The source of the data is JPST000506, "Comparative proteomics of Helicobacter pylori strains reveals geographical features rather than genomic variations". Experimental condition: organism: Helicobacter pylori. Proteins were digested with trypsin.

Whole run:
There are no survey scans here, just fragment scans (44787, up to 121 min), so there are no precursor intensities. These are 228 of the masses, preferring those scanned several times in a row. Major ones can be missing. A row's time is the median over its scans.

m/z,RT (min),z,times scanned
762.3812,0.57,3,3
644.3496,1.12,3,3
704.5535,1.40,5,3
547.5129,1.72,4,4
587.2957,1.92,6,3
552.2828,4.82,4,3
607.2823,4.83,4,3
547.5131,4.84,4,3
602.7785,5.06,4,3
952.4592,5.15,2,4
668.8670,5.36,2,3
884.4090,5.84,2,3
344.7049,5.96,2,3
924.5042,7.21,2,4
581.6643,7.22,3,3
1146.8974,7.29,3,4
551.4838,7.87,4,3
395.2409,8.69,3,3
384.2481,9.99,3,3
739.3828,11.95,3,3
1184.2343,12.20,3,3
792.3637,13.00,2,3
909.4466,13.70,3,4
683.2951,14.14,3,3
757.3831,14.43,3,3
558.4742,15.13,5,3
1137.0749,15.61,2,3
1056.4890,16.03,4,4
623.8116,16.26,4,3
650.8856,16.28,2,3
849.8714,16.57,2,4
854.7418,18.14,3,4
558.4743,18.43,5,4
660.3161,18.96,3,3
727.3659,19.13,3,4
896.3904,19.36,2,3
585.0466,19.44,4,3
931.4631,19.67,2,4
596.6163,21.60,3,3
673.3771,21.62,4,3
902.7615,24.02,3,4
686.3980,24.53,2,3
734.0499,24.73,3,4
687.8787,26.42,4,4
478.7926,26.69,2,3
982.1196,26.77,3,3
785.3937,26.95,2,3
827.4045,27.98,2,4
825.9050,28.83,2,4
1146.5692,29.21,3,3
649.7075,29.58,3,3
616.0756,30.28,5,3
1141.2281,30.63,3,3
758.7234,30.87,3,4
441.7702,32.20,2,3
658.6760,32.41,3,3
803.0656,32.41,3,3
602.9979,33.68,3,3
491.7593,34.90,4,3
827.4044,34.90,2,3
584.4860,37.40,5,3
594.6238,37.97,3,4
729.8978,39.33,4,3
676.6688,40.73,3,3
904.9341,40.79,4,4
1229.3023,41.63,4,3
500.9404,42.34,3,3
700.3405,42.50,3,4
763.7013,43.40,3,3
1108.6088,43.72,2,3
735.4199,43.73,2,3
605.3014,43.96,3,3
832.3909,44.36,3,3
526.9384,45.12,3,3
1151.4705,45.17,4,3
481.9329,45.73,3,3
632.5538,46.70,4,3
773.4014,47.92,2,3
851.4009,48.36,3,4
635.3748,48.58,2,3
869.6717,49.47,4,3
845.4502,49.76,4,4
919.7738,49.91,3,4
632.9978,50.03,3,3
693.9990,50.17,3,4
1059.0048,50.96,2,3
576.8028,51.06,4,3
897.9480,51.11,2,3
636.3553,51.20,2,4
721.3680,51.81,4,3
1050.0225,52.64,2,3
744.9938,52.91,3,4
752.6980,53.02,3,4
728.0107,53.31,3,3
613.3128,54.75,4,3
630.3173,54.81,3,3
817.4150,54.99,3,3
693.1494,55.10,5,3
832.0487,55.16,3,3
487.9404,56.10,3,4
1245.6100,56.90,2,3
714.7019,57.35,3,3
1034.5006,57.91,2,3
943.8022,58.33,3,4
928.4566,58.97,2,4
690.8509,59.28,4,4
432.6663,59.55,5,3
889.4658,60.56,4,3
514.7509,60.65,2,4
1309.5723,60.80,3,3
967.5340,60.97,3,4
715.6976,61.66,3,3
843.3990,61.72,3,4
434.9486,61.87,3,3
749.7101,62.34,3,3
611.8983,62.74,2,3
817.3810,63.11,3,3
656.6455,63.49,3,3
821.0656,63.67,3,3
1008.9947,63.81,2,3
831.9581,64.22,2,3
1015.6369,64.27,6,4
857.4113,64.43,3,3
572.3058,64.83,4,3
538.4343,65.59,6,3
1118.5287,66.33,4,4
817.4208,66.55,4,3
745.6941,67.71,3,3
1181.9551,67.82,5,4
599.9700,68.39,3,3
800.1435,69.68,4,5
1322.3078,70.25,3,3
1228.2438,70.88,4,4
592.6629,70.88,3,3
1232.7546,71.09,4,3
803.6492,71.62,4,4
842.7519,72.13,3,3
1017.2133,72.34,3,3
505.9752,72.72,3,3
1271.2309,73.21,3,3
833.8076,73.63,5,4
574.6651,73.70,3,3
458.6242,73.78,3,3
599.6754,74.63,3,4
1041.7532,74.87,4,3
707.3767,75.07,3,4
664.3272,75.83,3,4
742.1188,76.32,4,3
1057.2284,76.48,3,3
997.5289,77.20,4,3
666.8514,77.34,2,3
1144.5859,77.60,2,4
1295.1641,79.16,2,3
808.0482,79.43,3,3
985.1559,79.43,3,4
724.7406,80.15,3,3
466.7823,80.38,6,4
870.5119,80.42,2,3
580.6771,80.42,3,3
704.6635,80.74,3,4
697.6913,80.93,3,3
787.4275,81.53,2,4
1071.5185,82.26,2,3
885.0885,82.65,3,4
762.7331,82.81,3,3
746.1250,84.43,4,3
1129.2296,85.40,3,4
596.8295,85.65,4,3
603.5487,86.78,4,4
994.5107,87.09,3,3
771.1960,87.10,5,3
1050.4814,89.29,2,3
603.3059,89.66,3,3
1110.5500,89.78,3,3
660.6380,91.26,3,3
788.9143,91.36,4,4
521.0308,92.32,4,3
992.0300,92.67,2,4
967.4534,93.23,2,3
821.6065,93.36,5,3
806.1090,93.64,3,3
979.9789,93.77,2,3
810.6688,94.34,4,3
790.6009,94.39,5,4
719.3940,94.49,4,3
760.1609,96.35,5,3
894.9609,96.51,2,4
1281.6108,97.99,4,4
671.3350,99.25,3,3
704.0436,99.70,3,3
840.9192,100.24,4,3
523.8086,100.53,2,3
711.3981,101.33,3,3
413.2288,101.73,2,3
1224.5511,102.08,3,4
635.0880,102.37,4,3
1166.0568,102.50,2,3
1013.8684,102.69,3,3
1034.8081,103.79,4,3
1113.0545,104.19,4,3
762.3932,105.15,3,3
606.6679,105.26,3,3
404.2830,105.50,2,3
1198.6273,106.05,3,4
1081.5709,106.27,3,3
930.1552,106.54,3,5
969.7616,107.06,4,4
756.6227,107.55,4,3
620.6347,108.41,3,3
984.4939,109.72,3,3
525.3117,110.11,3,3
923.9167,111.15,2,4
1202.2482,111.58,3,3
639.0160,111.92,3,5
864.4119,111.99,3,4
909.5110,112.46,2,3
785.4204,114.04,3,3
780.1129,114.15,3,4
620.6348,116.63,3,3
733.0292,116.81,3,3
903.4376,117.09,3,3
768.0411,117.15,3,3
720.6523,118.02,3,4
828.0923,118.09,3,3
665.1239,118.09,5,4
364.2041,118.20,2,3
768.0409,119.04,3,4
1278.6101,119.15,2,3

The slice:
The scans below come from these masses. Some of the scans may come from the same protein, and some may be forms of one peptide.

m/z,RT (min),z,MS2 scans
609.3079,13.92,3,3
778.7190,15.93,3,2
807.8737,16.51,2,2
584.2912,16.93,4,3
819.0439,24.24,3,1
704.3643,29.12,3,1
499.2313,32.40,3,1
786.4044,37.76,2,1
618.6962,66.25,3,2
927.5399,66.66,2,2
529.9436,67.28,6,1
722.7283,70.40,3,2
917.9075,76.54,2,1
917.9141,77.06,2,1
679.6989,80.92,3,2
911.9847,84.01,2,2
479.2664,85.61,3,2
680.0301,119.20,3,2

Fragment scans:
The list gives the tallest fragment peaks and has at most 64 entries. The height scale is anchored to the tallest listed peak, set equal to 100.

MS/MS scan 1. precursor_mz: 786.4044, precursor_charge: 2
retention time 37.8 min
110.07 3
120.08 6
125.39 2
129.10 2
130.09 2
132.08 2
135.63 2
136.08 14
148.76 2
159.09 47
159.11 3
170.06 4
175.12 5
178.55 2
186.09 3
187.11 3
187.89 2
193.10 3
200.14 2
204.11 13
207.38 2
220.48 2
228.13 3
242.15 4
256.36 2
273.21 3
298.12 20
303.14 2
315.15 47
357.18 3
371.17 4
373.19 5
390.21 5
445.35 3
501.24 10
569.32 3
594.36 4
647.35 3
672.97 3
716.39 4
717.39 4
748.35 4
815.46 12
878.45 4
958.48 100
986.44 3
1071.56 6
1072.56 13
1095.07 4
Fragment ions:
159.09 → imm. W
159.11 → a2
175.12 → y1
187.11 → b2
242.15 → int. QI
315.15 → int. WQ
371.17 → int. PIC(cam)
373.19 → b3
501.24 → b4
748.35 → y6
958.48 → y8
1071.56 → y9
Proposed peptides:
1) SVWQIPIC(cam)IGNER (99%)

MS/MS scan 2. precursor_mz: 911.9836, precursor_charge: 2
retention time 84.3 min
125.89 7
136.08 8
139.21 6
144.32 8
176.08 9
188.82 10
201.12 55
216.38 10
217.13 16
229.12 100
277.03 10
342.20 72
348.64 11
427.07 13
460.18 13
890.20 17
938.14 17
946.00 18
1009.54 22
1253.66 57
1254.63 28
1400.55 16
Fragment ions:
201.12 → a2
229.12 → b2
342.20 → b3
1009.54 → y11
1253.66 → y13
Proposed peptides:
1) DIILDPFFGTGTTGAVAK (60%)
2) none of these (40%)

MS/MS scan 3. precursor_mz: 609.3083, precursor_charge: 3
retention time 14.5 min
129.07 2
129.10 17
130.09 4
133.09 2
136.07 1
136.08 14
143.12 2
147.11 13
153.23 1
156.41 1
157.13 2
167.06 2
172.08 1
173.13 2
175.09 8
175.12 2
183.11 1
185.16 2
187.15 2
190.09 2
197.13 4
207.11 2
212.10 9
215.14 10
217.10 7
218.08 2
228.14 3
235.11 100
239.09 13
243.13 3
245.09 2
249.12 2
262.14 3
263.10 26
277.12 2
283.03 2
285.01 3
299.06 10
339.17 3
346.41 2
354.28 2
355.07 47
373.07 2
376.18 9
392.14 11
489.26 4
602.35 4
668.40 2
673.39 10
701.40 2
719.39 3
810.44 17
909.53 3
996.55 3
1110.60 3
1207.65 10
Fragment ions:
129.10 → y1-H2O
130.09 → y1-NH3
147.11 → y1
212.10 → int. NP
215.14 → int. EL-CO
228.14 → int. LN
235.11 → a2
243.13 → int. EL
245.09 → b2-H2O
249.12 → int. FE-CO
262.14 → y2
263.10 → b2
277.12 → int. FE
376.18 → y3
392.14 → b3
489.26 → y4
602.35 → y5
673.39 → y6
810.44 → y7
909.53 → y8
996.55 → y9
1207.65 → y11
Proposed peptides:
1) DFELNPNSVHALINDK (99%)

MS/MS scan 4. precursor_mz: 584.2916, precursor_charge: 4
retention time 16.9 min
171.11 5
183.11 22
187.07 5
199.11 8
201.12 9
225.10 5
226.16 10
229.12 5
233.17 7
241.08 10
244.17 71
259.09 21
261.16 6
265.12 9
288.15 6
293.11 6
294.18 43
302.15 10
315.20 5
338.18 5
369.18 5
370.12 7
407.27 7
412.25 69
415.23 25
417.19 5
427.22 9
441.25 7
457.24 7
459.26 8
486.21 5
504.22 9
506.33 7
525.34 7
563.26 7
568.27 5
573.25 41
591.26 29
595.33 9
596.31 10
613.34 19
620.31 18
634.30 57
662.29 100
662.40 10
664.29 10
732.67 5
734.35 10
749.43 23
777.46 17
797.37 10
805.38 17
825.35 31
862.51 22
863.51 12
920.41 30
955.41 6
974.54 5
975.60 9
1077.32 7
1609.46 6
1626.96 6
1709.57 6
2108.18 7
Fragment ions:
183.11 → int. LS-H2O
201.12 → int. LS
225.10 → int. SH
226.16 → y2-H2O
233.17 → int. FL-CO
241.08 → int. EE-H2O
244.17 → y2
259.09 → int. EE
261.16 → int. FL
265.12 → int. YE-CO
288.15 → b2
293.11 → int. YE
315.20 → y3
338.18 → int. LSH
412.25 → y4
417.19 → b3
486.21 → b4-H2O
504.22 → b4
525.34 → y5
563.26 → a5
573.25 → b5-H2O
591.26 → b5
634.30 → a6
662.29 → b6
662.40 → y6
749.43 → y7
797.37 → a7
825.35 → b7
862.51 → y8
863.51 → y8 isotope
975.60 → y9
Proposed peptides:
1) RMESSAYEEEFLLSHIPAPK (99%)

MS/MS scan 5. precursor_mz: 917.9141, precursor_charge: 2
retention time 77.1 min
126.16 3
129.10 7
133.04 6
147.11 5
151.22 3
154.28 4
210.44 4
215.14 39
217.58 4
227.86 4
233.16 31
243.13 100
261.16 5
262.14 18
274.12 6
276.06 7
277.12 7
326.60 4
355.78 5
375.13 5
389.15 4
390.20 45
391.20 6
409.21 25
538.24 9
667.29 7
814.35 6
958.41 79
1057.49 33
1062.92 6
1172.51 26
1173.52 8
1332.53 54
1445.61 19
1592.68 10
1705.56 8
Fragment ions:
129.10 → y1-H2O
133.04 → imm. C(cam)
147.11 → y1
215.14 → a2
233.16 → int. FL-CO
243.13 → b2
261.16 → int. FL
262.14 → y2
274.12 → int. LC(cam)
276.06 → int. C(cam)D
277.12 → int. EF
375.13 → int. C(cam)DV
389.15 → int. LC(cam)D
390.20 → b3
391.20 → y3-H2O
409.21 → y3
538.24 → y4
667.29 → y5
814.35 → y6
958.41 → y8
1057.49 → y9
1172.51 → y10
1173.52 → y10 isotope
1332.53 → y11
1445.61 → y12
1592.68 → y13
Proposed peptides:
1) IEFLC(cam)DVGSFEEFDK (99%)

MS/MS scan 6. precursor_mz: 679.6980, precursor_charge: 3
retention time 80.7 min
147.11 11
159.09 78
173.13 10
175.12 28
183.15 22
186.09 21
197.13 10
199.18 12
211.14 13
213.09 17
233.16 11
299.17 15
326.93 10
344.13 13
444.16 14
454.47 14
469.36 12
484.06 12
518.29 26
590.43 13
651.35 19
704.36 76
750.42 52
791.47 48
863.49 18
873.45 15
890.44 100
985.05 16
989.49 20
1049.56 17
Fragment ions:
159.09 → imm. W
175.12 → y1
186.09 → int. GQ
197.13 → b2-H2O
299.17 → int. LGQ
518.29 → y4
651.35 → b6
704.36 → y6
750.42 → b7
863.49 → b8
890.44 → y7
989.49 → y8
Proposed peptides:
1) ITHADLVLGQVWGEITER (90%)

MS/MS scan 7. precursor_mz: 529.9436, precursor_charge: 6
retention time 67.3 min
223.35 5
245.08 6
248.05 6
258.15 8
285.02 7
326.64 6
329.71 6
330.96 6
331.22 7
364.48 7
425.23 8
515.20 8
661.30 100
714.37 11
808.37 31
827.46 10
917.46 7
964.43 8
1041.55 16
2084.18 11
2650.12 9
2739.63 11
Fragment ions: none made
Proposed peptides: none found

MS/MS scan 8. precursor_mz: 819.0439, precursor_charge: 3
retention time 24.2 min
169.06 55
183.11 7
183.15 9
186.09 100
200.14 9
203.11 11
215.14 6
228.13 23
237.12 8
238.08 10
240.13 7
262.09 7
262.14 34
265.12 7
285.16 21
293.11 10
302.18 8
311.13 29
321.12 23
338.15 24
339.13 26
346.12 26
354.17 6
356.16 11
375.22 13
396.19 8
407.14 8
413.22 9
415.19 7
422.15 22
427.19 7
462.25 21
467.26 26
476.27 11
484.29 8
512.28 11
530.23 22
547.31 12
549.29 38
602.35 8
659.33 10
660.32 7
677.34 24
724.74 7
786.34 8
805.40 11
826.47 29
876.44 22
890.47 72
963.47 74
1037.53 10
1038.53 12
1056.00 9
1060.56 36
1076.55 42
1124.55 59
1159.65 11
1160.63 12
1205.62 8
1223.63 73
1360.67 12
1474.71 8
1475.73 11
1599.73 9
Fragment ions:
169.06 → b2-NH3
186.09 → b2
237.12 → int. TY-CO
262.09 → int. C(cam)T
262.14 → y2
265.12 → int. TY
293.11 → int. YE
346.12 → b3
375.22 → y3
415.19 → int. SAQQ
422.15 → int. YEE
462.25 → y4
549.29 → y5
659.33 → y6-H2O
660.32 → y6-NH3
677.34 → y6
805.40 → y7
876.44 → y8
963.47 → y9
1076.55 → y10
1205.62 → y11-H2O
1223.63 → y11
1360.67 → y12
1474.71 → y13
1475.73 → y13 isotope
Proposed peptides:
1) ANC(cam)TYEEINHFLSAQQSSLDK (99%)
Further peaks fit a co-eluting peptide: GGIGQVSFPM(ox)VADITK, charge 2, m/z 818.43; its peaks: b3 228.13, b4 285.16, b5 413.22, y4 476.27, b6 512.28, y5 547.31, y8 890.47, y9 1037.53, y10 1124.55

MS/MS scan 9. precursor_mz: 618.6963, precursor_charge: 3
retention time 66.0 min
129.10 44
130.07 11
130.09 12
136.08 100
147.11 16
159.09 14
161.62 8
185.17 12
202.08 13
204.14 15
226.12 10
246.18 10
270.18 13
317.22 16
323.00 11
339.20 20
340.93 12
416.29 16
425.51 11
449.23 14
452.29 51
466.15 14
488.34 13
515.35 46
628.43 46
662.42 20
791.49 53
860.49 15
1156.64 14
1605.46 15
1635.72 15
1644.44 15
Fragment ions:
129.10 → y1-H2O
130.09 → y1-NH3
136.08 → imm. Y
147.11 → y1
202.08 → int. SN
226.12 → int. PQ
246.18 → y2
270.18 → int. IVG
339.20 → b3
416.29 → y4
452.29 → b4
515.35 → y5
628.43 → y6
662.42 → b6
860.49 → b8-H2O
Proposed peptides:
1) IPQIPIESNAYIVGLVK (99%)

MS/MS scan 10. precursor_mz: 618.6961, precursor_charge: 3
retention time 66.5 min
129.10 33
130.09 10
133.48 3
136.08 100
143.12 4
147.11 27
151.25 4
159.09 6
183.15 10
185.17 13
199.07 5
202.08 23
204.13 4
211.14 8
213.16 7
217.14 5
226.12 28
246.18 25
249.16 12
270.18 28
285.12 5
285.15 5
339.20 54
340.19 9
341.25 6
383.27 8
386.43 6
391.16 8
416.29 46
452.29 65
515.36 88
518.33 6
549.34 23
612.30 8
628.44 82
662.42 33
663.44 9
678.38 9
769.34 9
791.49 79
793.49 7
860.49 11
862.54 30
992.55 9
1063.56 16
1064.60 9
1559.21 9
The same precursor as scan 9. Recurring here: that scan's b3, b4, b6, y1, y2, y4, y5 and y6.
Fragment ions:
129.10 → y1-H2O
130.09 → y1-NH3
136.08 → imm. Y
147.11 → y1
183.15 → a2
185.17 → int. IV-CO
202.08 → int. SN
211.14 → b2
213.16 → int. IV
226.12 → int. PQ
246.18 → y2
270.18 → int. IVG
339.20 → b3
340.19 → int. PIE
341.25 → y3-H2O
383.27 → int. IVGL
416.29 → y4
452.29 → b4
515.36 → y5
549.34 → b5
612.30 → int. PIESNA
628.44 → y6
662.42 → b6
663.44 → b6 isotope
678.38 → int. PQIPIE
860.49 → b8-H2O
862.54 → y8
Proposed peptides:
1) IPQIPIESNAYIVGLVK (99%)

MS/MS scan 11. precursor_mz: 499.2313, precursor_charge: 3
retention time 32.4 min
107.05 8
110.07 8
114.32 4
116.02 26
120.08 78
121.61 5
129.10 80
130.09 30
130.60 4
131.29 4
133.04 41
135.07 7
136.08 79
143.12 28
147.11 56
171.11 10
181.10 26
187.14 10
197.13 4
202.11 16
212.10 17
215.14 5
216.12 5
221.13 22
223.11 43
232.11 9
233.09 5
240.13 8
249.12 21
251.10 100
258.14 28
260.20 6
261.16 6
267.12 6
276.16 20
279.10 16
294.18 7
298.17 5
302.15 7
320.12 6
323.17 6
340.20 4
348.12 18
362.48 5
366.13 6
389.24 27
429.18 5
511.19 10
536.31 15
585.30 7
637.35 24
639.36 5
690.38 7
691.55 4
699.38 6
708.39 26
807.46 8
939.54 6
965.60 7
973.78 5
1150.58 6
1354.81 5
Fragment ions:
120.08 → imm. F
129.10 → y1-H2O
130.09 → y1-NH3
133.04 → imm. C(cam)
136.08 → imm. Y
143.12 → int. VA-CO
147.11 → y1
171.11 → int. VA
221.13 → int. TF-CO
249.12 → int. TF
251.10 → a2
258.14 → y2-H2O
261.16 → int. FL
276.16 → y2
279.10 → b2
348.12 → b3-H2O
366.13 → b3
389.24 → y3
511.19 → b4-H2O
536.31 → y4
637.35 → y5
690.38 → y6-H2O
708.39 → y6
807.46 → y7
Proposed peptides:
1) DYSYC(cam)VATFLEK (99%)

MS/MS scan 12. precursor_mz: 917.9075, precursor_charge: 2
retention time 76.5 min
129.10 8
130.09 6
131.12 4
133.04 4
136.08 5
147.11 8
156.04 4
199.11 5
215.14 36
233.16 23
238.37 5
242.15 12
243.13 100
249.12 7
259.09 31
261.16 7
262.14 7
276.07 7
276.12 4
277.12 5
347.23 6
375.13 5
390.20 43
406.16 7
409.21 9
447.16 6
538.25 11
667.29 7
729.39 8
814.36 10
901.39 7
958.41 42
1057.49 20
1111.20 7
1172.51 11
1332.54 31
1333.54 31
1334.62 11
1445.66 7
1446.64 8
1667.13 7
The same precursor as scan 5. Recurring here: scan 5's y3, y4, y5, y6, y8, y9, y10 and y11.
Fragment ions:
129.10 → y1-H2O
130.09 → y1-NH3
133.04 → imm. C(cam)
147.11 → y1
215.14 → a2
233.16 → int. FL-CO
243.13 → b2
249.12 → int. EF-CO
259.09 → int. EE
261.16 → int. FL
262.14 → y2
276.07 → int. C(cam)D
277.12 → int. EF
375.13 → int. C(cam)DV
390.20 → b3
406.16 → int. FEE
409.21 → y3
538.25 → y4
667.29 → y5
814.36 → y6
901.39 → y7
958.41 → y8
1057.49 → y9
1172.51 → y10
1332.54 → y11
1333.54 → y11 isotope
Proposed peptides:
1) IEFLC(cam)DVGSFEEFDK (90%)

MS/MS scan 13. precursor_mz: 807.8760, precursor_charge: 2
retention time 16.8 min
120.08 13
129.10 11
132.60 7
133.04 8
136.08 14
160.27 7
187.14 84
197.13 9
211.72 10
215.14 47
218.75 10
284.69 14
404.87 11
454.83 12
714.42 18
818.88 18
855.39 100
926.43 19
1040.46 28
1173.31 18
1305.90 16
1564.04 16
Fragment ions:
120.08 → imm. F
133.04 → imm. C(cam)
187.14 → a2
197.13 → b2-H2O
215.14 → b2
855.39 → y7
926.43 → y8
1040.46 → y9
Proposed peptides:
1) TISLC(cam)NAPFSMMSR (90%)

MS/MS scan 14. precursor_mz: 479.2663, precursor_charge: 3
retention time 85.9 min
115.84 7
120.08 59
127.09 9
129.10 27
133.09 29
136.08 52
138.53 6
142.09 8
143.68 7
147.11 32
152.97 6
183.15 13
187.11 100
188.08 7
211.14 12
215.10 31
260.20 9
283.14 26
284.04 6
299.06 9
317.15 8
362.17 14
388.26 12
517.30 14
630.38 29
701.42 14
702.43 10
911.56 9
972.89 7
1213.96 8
Fragment ions:
120.08 → imm. F
129.10 → y1-H2O
136.08 → imm. Y
147.11 → y1
183.15 → int. PL-CO
187.11 → a2
211.14 → int. PL
215.10 → b2
260.20 → y2
362.17 → b3
388.26 → y4
517.30 → y5
630.38 → y6
701.42 → y7
702.43 → y7 isotope
911.56 → y9
Proposed peptides:
1) DVFYPLALEGALK (99%)

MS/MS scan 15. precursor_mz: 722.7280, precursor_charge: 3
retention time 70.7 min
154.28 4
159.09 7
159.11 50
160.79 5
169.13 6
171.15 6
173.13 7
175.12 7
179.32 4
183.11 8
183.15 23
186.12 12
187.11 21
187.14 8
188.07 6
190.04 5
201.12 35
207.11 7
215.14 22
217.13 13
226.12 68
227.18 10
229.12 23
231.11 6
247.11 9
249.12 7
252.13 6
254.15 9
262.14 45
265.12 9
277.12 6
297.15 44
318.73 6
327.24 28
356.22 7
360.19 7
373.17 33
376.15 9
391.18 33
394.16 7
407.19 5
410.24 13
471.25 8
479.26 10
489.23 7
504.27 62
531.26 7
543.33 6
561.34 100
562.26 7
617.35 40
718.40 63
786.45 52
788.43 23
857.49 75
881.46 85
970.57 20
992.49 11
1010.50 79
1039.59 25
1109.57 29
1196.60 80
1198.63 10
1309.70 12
Fragment ions:
159.11 → int. VS-CO
173.13 → int. LS-CO
183.11 → int. LS-H2O
187.11 → int. VS
187.14 → int. TL-CO
201.12 → int. LS
215.14 → int. TL
226.12 → int. PQ
227.18 → int. LL
229.12 → int. VE
247.11 → int. YT-H2O
262.14 → y2
265.12 → int. YT
297.15 → int. PQA
327.24 → b3
356.22 → int. LLE
373.17 → y3-H2O
376.15 → int. EYT-H2O
391.18 → y3
394.16 → int. EYT
410.24 → int. PQAL
471.25 → int. LLED
504.27 → y4
543.33 → b5-H2O
561.34 → b5
617.35 → y5
718.40 → y6
786.45 → b7
857.49 → b8
881.46 → y7
970.57 → b9
992.49 → y8-H2O
1010.50 → y8
1039.59 → b10-H2O
1109.57 → y9
1196.60 → y10
1309.70 → y11
Proposed peptides:
1) KVVSFPQALSVEYTLLEDK (99%)

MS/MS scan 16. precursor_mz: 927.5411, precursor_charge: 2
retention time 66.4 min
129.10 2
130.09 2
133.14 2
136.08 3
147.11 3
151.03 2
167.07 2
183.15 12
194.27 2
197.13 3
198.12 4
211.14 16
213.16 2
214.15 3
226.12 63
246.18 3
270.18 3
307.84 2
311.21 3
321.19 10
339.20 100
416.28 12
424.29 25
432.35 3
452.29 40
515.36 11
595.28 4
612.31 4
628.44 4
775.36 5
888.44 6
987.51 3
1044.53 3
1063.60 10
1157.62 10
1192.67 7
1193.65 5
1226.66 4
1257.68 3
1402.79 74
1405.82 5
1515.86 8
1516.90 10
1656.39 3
Same neutral mass as scan 9, at another charge and at about the same time. The peaks in common include that scan's b3, b4, y1, y2, y4, y5 and y6.
Fragment ions:
129.10 → y1-H2O
130.09 → y1-NH3
136.08 → imm. Y
147.11 → y1
183.15 → a2
198.12 → int. PQ-CO
211.14 → b2
213.16 → int. IV
226.12 → int. PQ
246.18 → y2
270.18 → int. IVG
311.21 → a3
321.19 → b3-H2O
339.20 → b3
416.28 → y4
424.29 → a4
452.29 → b4
515.36 → y5
628.44 → y6
1063.60 → b10
1192.67 → y11
1226.66 → b11
1402.79 → y13
1515.86 → y14
Proposed peptides:
1) IPQIPIESNAYIVGLVK (99%)

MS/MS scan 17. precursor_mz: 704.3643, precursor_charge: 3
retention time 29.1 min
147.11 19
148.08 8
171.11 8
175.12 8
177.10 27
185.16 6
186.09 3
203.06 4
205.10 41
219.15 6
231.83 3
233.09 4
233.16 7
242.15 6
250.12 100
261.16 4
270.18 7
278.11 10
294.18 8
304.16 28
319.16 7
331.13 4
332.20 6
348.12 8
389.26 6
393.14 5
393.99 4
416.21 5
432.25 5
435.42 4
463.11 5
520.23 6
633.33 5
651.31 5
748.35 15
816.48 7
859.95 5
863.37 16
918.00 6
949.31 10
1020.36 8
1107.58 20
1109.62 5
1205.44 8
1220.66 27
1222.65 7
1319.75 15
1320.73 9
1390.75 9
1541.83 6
Fragment ions:
147.11 → y1
171.11 → int. GL
203.06 → int. DS
242.15 → int. AGL
250.12 → a2
278.11 → b2
294.18 → y2
331.13 → int. DSAG
393.14 → b3
1107.58 → y9
1220.66 → y10
1319.75 → y11
1320.73 → y11 isotope
1390.75 → y12
Proposed peptides:
1) (cam)-GYDSAGLAVLSNDRLEVFK (70%)
2) none of these (30%)

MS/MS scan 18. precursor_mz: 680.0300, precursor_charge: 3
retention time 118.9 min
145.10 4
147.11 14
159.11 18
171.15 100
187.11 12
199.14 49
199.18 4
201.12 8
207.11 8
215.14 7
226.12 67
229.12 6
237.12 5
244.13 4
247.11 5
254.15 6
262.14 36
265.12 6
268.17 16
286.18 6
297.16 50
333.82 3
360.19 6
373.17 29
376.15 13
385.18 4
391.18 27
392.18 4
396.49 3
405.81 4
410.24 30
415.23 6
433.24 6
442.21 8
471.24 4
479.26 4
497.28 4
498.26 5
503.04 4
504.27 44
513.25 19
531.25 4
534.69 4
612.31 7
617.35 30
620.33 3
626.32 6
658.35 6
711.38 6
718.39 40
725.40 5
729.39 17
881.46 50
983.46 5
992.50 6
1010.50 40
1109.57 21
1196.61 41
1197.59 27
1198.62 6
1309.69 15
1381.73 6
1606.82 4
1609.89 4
Against scan 15, this peptide measures about 128.09 Da lighter. Shared peaks include that scan's y4, y5, y6, y7, y8, y9, y10 and y11. Shifted by that mass: scan 15's b3 to 199.14 (b2 here), b5 to 433.24 (b4 here), b7 to 658.35 (b6 here), b8 to 729.39 (b7 here).
Fragment ions:
147.11 → y1
159.11 → int. VS-CO
171.15 → a2
187.11 → int. VS
199.14 → b2
201.12 → int. LS
215.14 → int. TL
226.12 → int. PQ
229.12 → int. VE
237.12 → int. YT-CO
244.13 → y2-H2O
247.11 → int. YT-H2O
262.14 → y2
265.12 → int. YT
268.17 → b3-H2O
286.18 → b3
297.16 → int. PQA
373.17 → y3-H2O
391.18 → y3
392.18 → int. VEY
410.24 → int. PQAL
415.23 → b4-H2O
433.24 → b4
497.28 → int. PQALS
504.27 → y4
617.35 → y5
658.35 → b6
711.38 → b7-H2O
718.39 → y6
729.39 → b7
881.46 → y7
992.50 → y8-H2O
1010.50 → y8
1109.57 → y9
1196.61 → y10
1309.69 → y11
Proposed peptides:
1) VVSFPQALSVEYTLLEDK (99%)

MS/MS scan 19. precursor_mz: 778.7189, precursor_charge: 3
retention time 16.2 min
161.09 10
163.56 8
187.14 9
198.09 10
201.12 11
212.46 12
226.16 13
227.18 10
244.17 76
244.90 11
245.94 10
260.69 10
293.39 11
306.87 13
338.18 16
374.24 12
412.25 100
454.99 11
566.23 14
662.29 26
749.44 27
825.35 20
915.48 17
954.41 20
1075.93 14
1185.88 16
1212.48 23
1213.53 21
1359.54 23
The same neutral mass as scan 4, at another charge. Shared peaks include that scan's b6, b7, y2, y4 and y7.
Fragment ions:
201.12 → int. LS
226.16 → y2-H2O
227.18 → int. LL
244.17 → y2
338.18 → int. LSH
374.24 → int. FLL
412.25 → y4
662.29 → b6
749.44 → y7
825.35 → b7
954.41 → b8
1212.48 → b10
1359.54 → b11
Proposed peptides:
1) RMESSAYEEEFLLSHIPAPK (90%)

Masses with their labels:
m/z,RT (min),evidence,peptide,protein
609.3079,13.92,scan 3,DFELNPNSVHALINDK,a variant or close relative of Purine-nucleoside phosphorylase (A0AAE7ASV4)
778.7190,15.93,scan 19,RMESSAYEEEFLLSHIPAPK,clpX
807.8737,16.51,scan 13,TISLC(cam)NAPFSMMSR,glmS
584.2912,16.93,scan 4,RMESSAYEEEFLLSHIPAPK,clpX
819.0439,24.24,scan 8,ANC(cam)TYEEINHFLSAQQSSLDK,a variant or close relative of VacB/RNase II family 3'-5' exoribonuclease (A0AAE7P5V4)
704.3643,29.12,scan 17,(cam)-GYDSAGLAVLSNDRLEVFK (uncertain),"glmS, if the peptide is right"
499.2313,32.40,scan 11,DYSYC(cam)VATFLEK,KH domain-containing protein (A0ABD6HJ67)
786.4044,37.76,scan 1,SVWQIPIC(cam)IGNER,Methyltransferase (A0A6F8ERR9)
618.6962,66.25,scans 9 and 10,IPQIPIESNAYIVGLVK,Purine-nucleoside phosphorylase (A0AAE7ASV4)
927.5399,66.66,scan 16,IPQIPIESNAYIVGLVK,Purine-nucleoside phosphorylase (A0AAE7ASV4)
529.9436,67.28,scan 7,unlabelled,-
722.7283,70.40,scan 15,KVVSFPQALSVEYTLLEDK,KH domain-containing protein (A0ABD6HJ67)
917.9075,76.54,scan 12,IEFLC(cam)DVGSFEEFDK,accD
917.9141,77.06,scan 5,IEFLC(cam)DVGSFEEFDK,accD
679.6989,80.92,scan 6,ITHADLVLGQVWGEITER,VacB/RNase II family 3'-5' exoribonuclease (A0AAE7P5V4)
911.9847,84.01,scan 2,DIILDPFFGTGTTGAVAK (uncertain),"Methyltransferase (A0A6F8ERR9), if the peptide is right"
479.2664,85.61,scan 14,DVFYPLALEGALK,glmS
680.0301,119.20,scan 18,VVSFPQALSVEYTLLEDK,KH domain-containing protein (A0ABD6HJ67)

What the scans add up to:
- Scans 3, 9, 10 and 16: 2 peptides of Purine-nucleoside phosphorylase (HK440_02740, A0AAE7ASV4) or of its close relatives.
- Scans 6 and 8: 2 peptides of VacB/RNase II family 3'-5' exoribonuclease (HG562_06125, A0AAE7P5V4) or of its close relatives.
- Scans 11, 15 and 18: 3 peptides of KH domain-containing protein (F7209_06180, A0ABD6HJ67). These scans cover residues 18-29 and 33-51 of its 117 residues.
- Scans 13 and 14: 2 peptides of Glutamine--fructose-6-phosphate aminotransferase [isomerizing] (glmS, O26060). These scans cover residues 361-374 and 465-477 of its 597 residues. Scan 17 may belong here too.